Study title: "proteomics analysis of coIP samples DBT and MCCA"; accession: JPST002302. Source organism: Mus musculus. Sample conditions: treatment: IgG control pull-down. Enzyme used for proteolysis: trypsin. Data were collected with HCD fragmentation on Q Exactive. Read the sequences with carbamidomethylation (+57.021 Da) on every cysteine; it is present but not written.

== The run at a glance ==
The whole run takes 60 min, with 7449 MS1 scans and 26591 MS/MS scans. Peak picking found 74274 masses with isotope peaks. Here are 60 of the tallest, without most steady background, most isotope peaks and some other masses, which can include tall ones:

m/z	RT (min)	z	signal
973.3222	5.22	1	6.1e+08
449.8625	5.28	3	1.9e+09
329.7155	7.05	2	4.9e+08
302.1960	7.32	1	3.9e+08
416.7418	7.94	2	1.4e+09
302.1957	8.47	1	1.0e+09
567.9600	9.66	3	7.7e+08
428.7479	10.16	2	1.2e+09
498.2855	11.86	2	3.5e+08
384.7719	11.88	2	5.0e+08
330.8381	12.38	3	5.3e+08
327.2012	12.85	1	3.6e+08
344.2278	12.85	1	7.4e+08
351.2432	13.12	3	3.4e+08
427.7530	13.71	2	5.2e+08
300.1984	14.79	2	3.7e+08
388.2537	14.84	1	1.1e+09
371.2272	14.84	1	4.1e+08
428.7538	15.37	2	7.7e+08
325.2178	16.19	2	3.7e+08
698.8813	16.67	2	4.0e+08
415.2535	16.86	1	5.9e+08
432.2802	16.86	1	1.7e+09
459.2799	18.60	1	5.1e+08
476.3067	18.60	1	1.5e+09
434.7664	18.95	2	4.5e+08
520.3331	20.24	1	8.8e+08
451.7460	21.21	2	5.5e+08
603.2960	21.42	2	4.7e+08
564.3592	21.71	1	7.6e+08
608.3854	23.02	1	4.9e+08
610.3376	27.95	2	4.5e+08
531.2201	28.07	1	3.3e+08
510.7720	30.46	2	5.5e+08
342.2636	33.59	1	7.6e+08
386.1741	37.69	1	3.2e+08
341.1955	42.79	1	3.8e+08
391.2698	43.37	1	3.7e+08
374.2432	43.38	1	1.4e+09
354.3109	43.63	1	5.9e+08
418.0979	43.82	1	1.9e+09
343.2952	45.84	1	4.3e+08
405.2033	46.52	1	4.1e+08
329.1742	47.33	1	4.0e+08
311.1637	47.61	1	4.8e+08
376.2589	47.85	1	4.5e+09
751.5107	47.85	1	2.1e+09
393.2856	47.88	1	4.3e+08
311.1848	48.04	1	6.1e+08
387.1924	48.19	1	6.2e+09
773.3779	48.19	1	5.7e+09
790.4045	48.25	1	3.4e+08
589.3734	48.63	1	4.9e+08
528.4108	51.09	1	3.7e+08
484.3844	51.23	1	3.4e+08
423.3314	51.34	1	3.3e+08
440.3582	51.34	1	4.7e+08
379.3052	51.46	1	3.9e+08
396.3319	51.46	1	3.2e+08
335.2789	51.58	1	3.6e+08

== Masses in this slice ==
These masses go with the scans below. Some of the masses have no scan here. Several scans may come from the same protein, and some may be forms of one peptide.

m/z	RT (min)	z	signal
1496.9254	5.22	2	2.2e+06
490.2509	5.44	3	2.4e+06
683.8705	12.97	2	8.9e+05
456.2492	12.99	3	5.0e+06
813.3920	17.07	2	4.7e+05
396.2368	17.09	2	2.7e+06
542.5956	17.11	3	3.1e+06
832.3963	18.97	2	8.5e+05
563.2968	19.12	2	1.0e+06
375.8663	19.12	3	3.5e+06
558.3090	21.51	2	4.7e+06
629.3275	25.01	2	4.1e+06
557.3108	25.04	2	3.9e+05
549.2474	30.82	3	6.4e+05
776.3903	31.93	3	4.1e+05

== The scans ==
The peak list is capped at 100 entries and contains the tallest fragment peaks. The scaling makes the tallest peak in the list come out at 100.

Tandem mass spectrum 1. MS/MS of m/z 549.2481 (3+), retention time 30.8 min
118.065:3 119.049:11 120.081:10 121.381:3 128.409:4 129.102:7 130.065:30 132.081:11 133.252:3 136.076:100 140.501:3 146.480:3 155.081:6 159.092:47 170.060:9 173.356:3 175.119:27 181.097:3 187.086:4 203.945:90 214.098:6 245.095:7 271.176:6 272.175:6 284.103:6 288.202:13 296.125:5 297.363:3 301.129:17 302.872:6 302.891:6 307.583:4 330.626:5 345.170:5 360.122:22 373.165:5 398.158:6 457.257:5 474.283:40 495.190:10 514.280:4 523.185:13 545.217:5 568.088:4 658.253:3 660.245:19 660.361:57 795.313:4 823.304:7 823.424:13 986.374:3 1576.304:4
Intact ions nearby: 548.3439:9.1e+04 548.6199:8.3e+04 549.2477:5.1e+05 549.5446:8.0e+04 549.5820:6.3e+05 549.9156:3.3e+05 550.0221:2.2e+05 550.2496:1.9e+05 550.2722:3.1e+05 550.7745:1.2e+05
Labelled peaks:
175.119: y(1) +R
288.202: y(2) +L
474.283: y(3) +W
660.361: y(4) +W
823.424: y(5) +Y
301.129: b(2) +YH
545.217: b(4) +PM[+15.9949]
660.245: b(5) +D
330.626: b(5)²⁺
823.304: b(6) +Y
986.374: b(7) +Y
271.176: y(2)-NH3
457.257: y(3)-NH3
795.313: a(6)
245.095: internal PM[+15.9949]
345.170: internal WW-CO
360.122: internal PM[+15.9949]D
373.165: internal WW
523.185: internal PM[+15.9949]DY
136.076: imm(Y)
159.092: imm(W)
Putative peptide: YHPM[+15.9949]DYYWWLR
P(correct): 99%

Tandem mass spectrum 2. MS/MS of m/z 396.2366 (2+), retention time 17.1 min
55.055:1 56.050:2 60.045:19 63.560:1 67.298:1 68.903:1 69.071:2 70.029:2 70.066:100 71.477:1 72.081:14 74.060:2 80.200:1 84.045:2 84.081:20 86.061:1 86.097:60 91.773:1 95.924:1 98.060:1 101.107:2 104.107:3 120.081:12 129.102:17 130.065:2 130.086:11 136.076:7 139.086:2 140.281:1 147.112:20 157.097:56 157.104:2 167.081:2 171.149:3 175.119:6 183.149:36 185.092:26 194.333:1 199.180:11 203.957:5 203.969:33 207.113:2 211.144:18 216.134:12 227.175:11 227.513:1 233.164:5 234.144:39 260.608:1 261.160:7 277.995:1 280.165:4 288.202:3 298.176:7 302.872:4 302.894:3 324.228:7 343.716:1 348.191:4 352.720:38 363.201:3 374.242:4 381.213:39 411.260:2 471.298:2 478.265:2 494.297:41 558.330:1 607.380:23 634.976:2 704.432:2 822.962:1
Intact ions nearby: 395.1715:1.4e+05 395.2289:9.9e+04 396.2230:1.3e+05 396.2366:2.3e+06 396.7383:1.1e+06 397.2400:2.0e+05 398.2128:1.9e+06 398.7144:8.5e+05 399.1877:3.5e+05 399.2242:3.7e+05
Labelled peaks:
147.112: y(1) +K
234.144: y(2) +S
381.213: y(3) +F
494.297: y(4) +I
607.380: y(5) +I
704.432: y(6) +P
352.720: y(6)²⁺
185.092: b(2) +SP
298.176: b(3) +I
411.260: b(4) +I
558.330: b(5) +F
129.102: y(1)-H2O
130.086: y(1)-NH3
216.134: y(2)-H2O
363.201: y(3)-H2O
343.716: y(6)-H2O²⁺
167.081: b(2)-H2O
280.165: b(3)-H2O
60.045: a(1)
157.097: a(2)
183.149: internal PI-CO
199.180: internal II-CO
211.144: internal PI
227.175: internal II
233.164: internal IF-CO
261.160: internal IF
324.228: internal PII
348.191: internal IFS
374.242: internal IIF
471.298: internal PIIF
70.066: imm(P)
84.081: imm(K-NH3)
86.097: imm(L/I)
101.107: imm(K)
120.081: imm(F)
Putative peptide: SPIIFSK
P(correct): 99%

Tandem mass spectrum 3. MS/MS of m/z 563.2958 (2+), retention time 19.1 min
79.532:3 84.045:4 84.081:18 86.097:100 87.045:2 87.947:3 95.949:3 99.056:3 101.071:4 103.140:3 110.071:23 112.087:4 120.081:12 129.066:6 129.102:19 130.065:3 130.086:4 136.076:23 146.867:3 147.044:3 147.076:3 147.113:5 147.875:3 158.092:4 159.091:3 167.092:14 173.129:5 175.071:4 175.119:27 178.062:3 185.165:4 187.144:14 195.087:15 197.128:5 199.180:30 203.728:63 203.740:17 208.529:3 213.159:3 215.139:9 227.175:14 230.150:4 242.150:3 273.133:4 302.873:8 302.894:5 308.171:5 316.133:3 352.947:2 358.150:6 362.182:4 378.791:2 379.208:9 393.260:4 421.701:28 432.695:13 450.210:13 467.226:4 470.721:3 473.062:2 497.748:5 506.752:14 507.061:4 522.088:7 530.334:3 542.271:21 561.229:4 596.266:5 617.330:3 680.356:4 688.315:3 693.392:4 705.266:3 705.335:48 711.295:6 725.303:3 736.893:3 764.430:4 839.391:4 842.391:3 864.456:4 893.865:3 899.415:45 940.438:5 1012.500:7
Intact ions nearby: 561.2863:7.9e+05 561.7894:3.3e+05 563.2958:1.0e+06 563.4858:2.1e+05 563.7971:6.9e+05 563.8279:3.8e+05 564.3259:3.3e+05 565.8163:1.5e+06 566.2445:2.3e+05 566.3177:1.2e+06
Labelled peaks:
175.119: y(1) +R
379.208: y(3) +GF
542.271: y(4) +Y
705.335: y(5) +Y
842.391: y(6) +H
421.701: y(6)²⁺
899.415: y(7) +G
450.210: y(7)²⁺
1012.500: y(8) +L
506.752: y(8)²⁺
227.175: b(2) +IL
158.092: y(1)-NH3
362.182: y(3)-NH3
688.315: y(5)-NH3
199.180: a(2)
167.092: internal GH-CO
195.087: internal GH
308.171: internal LGH
358.150: internal GHY
86.097: imm(L/I)
110.071: imm(H)
112.087: imm(R-NH3)
120.081: imm(F)
136.076: imm(Y)
Putative peptide: ILGHYYGFR
P(correct): 99%

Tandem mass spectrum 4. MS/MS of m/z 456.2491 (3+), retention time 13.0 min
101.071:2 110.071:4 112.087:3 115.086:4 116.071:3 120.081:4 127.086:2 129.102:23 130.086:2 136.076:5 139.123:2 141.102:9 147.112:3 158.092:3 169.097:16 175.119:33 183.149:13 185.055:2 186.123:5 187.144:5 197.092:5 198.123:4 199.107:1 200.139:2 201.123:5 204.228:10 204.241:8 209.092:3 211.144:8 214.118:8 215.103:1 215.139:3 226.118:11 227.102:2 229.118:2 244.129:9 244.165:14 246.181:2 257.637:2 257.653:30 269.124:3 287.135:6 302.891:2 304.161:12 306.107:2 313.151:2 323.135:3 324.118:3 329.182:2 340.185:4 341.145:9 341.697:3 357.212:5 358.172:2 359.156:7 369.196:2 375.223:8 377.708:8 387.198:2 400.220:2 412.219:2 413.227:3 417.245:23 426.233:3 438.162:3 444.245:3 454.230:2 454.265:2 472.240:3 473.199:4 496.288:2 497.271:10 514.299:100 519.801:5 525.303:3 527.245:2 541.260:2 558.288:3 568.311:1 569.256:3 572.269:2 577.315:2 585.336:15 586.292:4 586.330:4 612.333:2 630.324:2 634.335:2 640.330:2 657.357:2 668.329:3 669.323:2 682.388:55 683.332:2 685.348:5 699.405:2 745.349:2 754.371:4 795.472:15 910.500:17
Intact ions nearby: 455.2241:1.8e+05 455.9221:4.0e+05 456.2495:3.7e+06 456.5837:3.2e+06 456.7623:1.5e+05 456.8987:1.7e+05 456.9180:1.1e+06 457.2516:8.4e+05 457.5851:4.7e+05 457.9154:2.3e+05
Labelled peaks:
175.119: y(1) +R
304.161: y(2) +E
417.245: y(3) +I
514.299: y(4) +P
257.653: y(4)²⁺
585.336: y(5) +A
682.388: y(6) +P
341.697: y(6)²⁺
795.472: y(7) +L
910.500: y(8) +D
519.801: y(9)²⁺ +K
577.315: y(10)²⁺ +N[+0.9840]
634.335: y(11)²⁺ +N
214.118: b(2) +VN
572.269: b(5) +N[+0.9840]KD
685.348: b(6) +L
158.092: y(1)-NH3
287.135: y(2)-NH3
400.220: y(3)-NH3
496.288: y(4)-H2O
497.271: y(4)-NH3
568.311: y(5)-NH3
197.092: b(2)-NH3
668.329: b(6)-NH3
186.123: a(2)
657.357: a(6)
141.102: internal PA-CO
169.097: internal PA
183.149: internal LP-CO
201.123: internal DL-CO
211.144: internal LP
229.118: internal DL
244.129: internal N[+0.9840]K
340.185: internal PIE
357.212: internal KDL
358.172: internal NN[+0.9840]K
359.156: internal N[+0.9840]KD
454.265: internal KDLP
472.240: internal N[+0.9840]KDL
473.199: internal NN[+0.9840]KD
112.087: imm(R-NH3)
Putative peptide: VNN[+0.9840]KDLPAPIER
P(correct): 98%

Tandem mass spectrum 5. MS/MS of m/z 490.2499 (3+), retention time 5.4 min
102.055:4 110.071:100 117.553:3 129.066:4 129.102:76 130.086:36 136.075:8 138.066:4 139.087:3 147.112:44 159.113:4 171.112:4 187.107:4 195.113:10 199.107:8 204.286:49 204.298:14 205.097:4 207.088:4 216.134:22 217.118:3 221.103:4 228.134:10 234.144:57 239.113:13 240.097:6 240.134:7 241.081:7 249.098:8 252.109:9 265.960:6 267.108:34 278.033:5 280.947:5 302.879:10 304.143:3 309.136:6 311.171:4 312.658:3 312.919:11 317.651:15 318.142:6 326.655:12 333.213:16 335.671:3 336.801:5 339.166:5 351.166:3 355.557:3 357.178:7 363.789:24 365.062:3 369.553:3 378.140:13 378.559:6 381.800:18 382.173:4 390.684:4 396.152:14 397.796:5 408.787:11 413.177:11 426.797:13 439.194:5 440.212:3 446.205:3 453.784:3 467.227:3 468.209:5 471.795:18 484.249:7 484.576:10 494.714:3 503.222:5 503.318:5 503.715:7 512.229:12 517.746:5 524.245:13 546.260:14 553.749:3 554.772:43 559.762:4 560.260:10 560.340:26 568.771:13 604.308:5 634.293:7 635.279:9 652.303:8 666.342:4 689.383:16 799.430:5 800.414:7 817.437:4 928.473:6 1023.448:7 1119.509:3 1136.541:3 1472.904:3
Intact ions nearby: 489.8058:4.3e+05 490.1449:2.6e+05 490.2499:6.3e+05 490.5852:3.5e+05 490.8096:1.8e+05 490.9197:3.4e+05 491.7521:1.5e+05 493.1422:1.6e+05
Labelled peaks:
147.112: y(1) +K
234.144: y(2) +S
333.213: y(3) +V
503.318: y(5) +GI
560.340: y(6) +G
689.383: y(7) +E
817.437: y(8) +Q
666.342: y(12)²⁺
267.108: b(2) +HE
396.152: b(3) +E
524.245: b(4) +K
652.303: b(5) +Q
326.655: b(5)²⁺
390.684: b(6)²⁺ +Q
1023.448: b(9) +EGG
512.229: b(9)²⁺
1136.541: b(10) +I
568.771: b(10)²⁺
129.102: y(1)-H2O
130.086: y(1)-NH3
216.134: y(2)-H2O
217.118: y(2)-NH3
799.430: y(8)-H2O
800.414: y(8)-NH3
928.473: y(9)-NH3
249.098: b(2)-H2O
378.140: b(3)-H2O
634.293: b(5)-H2O
635.279: b(5)-NH3
317.651: b(5)-H2O²⁺
318.142: b(5)-NH3²⁺
382.173: b(6)-NH3²⁺
446.205: b(7)-H2O²⁺
503.222: b(9)-H2O²⁺
503.715: b(9)-NH3²⁺
1119.509: b(10)-NH3
559.762: b(10)-H2O²⁺
560.260: b(10)-NH3²⁺
239.113: a(2)
484.249: parent-H2O³⁺
484.576: parent-NH3³⁺
159.113: internal VS-CO
171.112: internal GI
187.107: internal VS
228.134: internal GGI
357.178: internal EGGI
102.055: imm(E)
110.071: imm(H)
Putative peptide: HEEKQQEGGIVSK
P(correct): 99%

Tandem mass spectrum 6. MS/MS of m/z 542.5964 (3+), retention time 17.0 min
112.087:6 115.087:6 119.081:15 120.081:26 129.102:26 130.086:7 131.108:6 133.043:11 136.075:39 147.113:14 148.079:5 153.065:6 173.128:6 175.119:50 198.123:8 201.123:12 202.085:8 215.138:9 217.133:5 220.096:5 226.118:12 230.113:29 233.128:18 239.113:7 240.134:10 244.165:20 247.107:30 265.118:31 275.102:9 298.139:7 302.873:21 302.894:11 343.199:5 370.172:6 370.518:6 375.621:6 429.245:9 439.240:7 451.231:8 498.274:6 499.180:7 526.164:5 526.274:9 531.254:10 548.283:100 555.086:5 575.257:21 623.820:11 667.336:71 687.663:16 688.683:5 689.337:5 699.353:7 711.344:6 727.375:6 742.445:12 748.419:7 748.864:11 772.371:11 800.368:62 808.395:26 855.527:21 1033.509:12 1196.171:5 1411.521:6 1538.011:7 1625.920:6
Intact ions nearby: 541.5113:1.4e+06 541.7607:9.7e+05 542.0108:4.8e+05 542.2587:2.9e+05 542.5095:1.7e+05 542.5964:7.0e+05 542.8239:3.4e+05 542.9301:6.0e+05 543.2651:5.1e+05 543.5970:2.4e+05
Labelled peaks:
175.119: y(1) +R
451.231: y(3) +FE
226.118: y(3)²⁺
548.283: y(4) +P
711.344: y(5) +Y
808.395: y(6) +P
1033.509: y(8) +PQ
623.820: y(10)²⁺ +GR
667.336: y(11)²⁺ +S
748.864: y(12)²⁺ +Y
531.254: y(4)-NH3
275.102: b(2)-H2O
575.257: b(5)-H2O
800.368: b(7)-H2O
265.118: a(2)
439.240: internal GRPQ
112.087: imm(R-NH3)
120.081: imm(F)
136.075: imm(Y)
Putative peptide: EYSGRPQPYPFER
P(correct): 99%

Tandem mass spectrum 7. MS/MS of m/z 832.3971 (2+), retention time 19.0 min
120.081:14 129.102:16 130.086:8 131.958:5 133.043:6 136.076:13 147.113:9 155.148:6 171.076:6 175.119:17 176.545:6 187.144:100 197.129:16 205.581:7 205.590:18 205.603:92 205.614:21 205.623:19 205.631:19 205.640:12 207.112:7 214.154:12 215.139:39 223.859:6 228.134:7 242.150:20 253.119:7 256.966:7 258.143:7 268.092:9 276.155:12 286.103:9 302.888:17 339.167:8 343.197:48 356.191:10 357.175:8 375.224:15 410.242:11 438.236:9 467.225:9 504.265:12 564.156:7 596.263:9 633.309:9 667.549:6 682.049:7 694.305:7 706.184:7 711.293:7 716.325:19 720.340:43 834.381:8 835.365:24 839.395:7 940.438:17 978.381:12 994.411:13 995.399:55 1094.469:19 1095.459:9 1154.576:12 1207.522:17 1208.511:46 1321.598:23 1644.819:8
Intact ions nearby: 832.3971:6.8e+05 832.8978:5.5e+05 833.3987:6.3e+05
Labelled peaks:
147.113: y(1) +K
276.155: y(2) +E
375.224: y(3) +V
504.265: y(4) +E
633.309: y(5) +E
720.340: y(6) +S
835.365: y(7) +N[+0.9840]
995.399: y(8) +C
1094.469: y(9) +V
1208.511: y(10) +N
1321.598: y(11) +L
215.139: b(2) +TI
343.197: b(3) +Q
129.102: y(1)-H2O
130.086: y(1)-NH3
258.143: y(2)-H2O
978.381: y(8)-NH3
716.325: y(12)-H2O²⁺
197.129: b(2)-H2O
187.144: a(2)
214.154: internal IQ-CO
228.134: internal LN
242.150: internal IQ
356.191: internal QLN
133.043: imm(C(cam))
Putative peptide: TIQLNVCN[+0.9840]SEEVEK
P(correct): 99%

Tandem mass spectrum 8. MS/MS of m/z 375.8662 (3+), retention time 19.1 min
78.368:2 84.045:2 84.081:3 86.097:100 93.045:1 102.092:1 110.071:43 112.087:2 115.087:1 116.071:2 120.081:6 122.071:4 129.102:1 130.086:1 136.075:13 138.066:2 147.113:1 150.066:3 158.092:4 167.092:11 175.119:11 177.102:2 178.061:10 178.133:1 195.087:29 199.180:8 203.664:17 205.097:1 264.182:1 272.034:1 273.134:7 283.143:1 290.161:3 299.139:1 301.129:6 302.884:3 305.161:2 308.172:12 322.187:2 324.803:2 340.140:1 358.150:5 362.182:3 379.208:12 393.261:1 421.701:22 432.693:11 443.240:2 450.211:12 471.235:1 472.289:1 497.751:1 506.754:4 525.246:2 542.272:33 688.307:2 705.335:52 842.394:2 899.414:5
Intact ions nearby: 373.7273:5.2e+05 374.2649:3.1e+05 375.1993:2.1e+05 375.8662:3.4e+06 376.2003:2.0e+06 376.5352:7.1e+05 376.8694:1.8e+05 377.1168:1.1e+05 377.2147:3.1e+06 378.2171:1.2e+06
The same neutral mass as scan 3, in a different charge state and at about the same time. Shared peaks include scan 3's y(3), y(4), y(5), y(6), y(6)²⁺, y(7), y(7)²⁺ and y(8)²⁺.
Labelled peaks:
175.119: y(1) +R
322.187: y(2) +F
379.208: y(3) +G
542.272: y(4) +Y
705.335: y(5) +Y
842.394: y(6) +H
421.701: y(6)²⁺
899.414: y(7) +G
450.211: y(7)²⁺
506.754: y(8)²⁺ +L
158.092: y(1)-NH3
305.161: y(2)-NH3
362.182: y(3)-NH3
525.246: y(4)-NH3
688.307: y(5)-NH3
199.180: a(2)
167.092: internal GH-CO
177.102: internal GF-CO
195.087: internal GH
205.097: internal GF
273.134: internal HY-CO
301.129: internal HY
308.172: internal LGH
358.150: internal GHY
471.235: internal LGHY
86.097: imm(L/I)
110.071: imm(H)
112.087: imm(R-NH3)
120.081: imm(F)
136.075: imm(Y)
Putative peptide: ILGHYYGFR
P(correct): 99%

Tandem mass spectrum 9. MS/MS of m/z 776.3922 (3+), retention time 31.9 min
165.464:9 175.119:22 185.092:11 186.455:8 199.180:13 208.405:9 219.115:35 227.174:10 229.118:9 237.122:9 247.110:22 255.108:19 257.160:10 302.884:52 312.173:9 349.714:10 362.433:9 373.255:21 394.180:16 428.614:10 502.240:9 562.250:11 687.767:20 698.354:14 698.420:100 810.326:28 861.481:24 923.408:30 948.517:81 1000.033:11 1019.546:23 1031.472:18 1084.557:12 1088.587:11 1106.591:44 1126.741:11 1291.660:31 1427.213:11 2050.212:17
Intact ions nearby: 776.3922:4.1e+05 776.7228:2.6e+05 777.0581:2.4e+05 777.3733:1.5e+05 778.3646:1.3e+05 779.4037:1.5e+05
Labelled peaks:
175.119: y(1) +R
373.255: y(3) +VV
698.420: y(6) +PLD
349.714: y(6)²⁺
861.481: y(7) +Y
948.517: y(8) +S
1019.546: y(9) +A
1106.591: y(10) +S
1291.660: y(12) +GQ
247.110: b(2) +M[+15.9949]V
394.180: b(3) +F
810.326: b(8)
923.408: b(9) +L
257.160: y(2)-NH3
219.115: a(2)
199.180: internal LI-CO
227.174: internal LI
229.118: internal LD
Putative peptide: M[+15.9949]VFGACAGLIGQSASYPLDVVR
P(correct): 99%

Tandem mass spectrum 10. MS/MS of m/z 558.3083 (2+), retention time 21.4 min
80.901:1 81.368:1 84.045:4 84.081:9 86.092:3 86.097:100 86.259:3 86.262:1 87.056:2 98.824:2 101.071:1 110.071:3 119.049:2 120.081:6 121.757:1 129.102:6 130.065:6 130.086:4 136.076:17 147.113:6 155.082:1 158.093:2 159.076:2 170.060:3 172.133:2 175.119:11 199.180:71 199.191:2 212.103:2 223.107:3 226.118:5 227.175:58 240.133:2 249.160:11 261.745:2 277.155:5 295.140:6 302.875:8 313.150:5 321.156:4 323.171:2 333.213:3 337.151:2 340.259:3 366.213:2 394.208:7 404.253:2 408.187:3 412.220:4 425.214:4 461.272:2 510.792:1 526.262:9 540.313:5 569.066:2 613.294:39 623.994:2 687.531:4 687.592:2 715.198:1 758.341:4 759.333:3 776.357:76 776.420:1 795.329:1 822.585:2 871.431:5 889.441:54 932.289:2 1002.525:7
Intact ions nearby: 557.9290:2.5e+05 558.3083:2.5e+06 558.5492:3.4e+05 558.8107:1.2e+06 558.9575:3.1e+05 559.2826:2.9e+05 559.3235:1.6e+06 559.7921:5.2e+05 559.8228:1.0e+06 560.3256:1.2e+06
Labelled peaks:
175.119: y(1) +R
425.214: y(3) +SY
526.262: y(4) +T
613.294: y(5) +S
776.357: y(6) +Y
889.441: y(7) +I
1002.525: y(8) +L
227.175: b(2) +LL
340.259: b(3) +I
158.093: y(1)-NH3
321.156: y(2)-NH3
408.187: y(3)-NH3
758.341: y(6)-H2O
759.333: y(6)-NH3
871.431: y(7)-H2O
199.180: a(2)
249.160: internal IY-CO
277.155: internal IY
86.097: imm(L/I)
136.076: imm(Y)
Putative peptide: LLIYSTSYR
P(correct): 75%

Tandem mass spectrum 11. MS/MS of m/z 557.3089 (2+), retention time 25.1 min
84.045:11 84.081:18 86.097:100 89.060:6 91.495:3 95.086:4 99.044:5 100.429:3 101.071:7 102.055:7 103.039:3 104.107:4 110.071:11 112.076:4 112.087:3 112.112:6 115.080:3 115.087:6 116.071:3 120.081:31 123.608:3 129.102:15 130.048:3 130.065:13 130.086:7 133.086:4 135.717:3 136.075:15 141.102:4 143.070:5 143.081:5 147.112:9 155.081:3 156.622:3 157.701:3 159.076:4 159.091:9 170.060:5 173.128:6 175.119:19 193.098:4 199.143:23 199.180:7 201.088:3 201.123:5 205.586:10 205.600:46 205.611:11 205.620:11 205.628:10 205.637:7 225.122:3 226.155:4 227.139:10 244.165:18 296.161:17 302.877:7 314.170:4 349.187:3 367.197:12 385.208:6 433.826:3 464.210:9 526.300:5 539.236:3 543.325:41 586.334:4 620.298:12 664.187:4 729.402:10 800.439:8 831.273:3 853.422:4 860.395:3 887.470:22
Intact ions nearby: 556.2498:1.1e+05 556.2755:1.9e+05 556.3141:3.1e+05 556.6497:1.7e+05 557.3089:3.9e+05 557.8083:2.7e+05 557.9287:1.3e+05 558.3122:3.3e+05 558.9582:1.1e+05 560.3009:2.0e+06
Labelled peaks:
175.119: y(1) +R
543.325: y(5)
729.402: y(6) +W
800.439: y(7) +A
887.470: y(8) +S
227.139: b(2) +[+26.0157]-LS
314.170: b(3) +S
385.208: b(4) +A
526.300: y(5)-NH3
296.161: b(3)-H2O
367.197: b(4)-H2O
112.112: a(1)
199.143: a(2)
155.081: internal PG
159.076: internal SA
86.097: imm(L/I)
112.087: imm(R-NH3)
159.091: imm(W)
Putative peptide: [+26.0157]-LSSAWPGTLR
P(correct): 85%

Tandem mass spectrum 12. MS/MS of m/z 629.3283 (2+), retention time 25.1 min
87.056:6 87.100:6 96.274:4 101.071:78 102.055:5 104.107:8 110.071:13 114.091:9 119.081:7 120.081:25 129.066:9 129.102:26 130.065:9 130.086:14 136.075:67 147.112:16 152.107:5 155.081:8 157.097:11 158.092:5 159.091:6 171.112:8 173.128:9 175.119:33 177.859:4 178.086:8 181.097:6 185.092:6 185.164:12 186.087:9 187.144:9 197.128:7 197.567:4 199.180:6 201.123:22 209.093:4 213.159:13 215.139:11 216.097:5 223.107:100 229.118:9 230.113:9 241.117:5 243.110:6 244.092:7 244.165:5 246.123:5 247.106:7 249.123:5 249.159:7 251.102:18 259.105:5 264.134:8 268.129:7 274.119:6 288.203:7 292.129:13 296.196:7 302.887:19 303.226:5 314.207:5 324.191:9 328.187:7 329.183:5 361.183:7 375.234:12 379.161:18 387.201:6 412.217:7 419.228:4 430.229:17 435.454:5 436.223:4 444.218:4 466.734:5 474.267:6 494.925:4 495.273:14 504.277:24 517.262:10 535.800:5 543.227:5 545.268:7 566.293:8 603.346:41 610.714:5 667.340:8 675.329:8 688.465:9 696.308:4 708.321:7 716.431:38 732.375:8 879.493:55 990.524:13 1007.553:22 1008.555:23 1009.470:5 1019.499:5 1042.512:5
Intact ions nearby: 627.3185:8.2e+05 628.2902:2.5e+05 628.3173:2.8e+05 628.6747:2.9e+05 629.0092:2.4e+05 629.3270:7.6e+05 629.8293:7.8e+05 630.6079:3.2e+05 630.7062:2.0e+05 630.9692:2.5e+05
Labelled peaks:
175.119: y(1) +R
288.203: y(2) +I
375.234: y(3) +S
504.277: y(4) +E
603.346: y(5) +V
716.431: y(6) +L
879.493: y(7) +Y
1007.553: y(8) +Q
251.102: b(2) +SY
379.161: b(3) +Q
158.092: y(1)-NH3
990.524: y(8)-NH3
495.273: y(8)-H2O²⁺
223.107: a(2)
101.071: imm(Q)
102.055: imm(E)
136.075: imm(Y)
1008.555: y(8)+i
Putative peptide: SYQYLVESIR
P(correct): 99%

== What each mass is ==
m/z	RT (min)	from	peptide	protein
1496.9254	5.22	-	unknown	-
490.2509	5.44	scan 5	HEEKQQEGGIVSK	Hspb8
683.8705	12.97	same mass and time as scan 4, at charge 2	VNN[+0.9840]KDLPAPIER	Ighg2a (or a close relative)
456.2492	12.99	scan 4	VNN[+0.9840]KDLPAPIER	Ighg2a (or a close relative)
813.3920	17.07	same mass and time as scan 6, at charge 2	EYSGRPQPYPFER	Slc25a42
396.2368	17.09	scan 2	SPIIFSK	Fahd2a
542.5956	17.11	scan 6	EYSGRPQPYPFER	Slc25a42
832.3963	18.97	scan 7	TIQLNVCN[+0.9840]SEEVEK	Bdh1
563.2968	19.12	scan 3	ILGHYYGFR	Slc25a42
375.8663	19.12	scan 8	ILGHYYGFR	Slc25a42
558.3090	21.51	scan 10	LLIYSTSYR (uncertain)	-
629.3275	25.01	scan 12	SYQYLVESIR	Coq5
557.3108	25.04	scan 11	[+26.0157]-LSSAWPGTLR	Hspb8
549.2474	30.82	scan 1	YHPM[+15.9949]DYYWWLR	Bdh1
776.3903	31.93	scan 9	M[+15.9949]VFGACAGLIGQSASYPLDVVR	Slc25a42

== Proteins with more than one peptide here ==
- Scans 1 and 7: 2 peptides of D-beta-hydroxybutyrate dehydrogenase, mitochondrial (Bdh1, Q80XN0). These scans cover residues 109-122 and 315-325 of its 343 residues.
- Scans 3, 6, 8 and 9: 3 peptides of Mitochondrial coenzyme A transporter SLC25A42 (Slc25a42, Q8R0Y8). These scans cover residues 117-125 and 217-251 of its 318 residues.
- Scans 5 and 11: 2 peptides of Heat shock protein beta-8 (Hspb8, Q9JK92). These scans cover residues 56-65 and 125-137 of its 196 residues.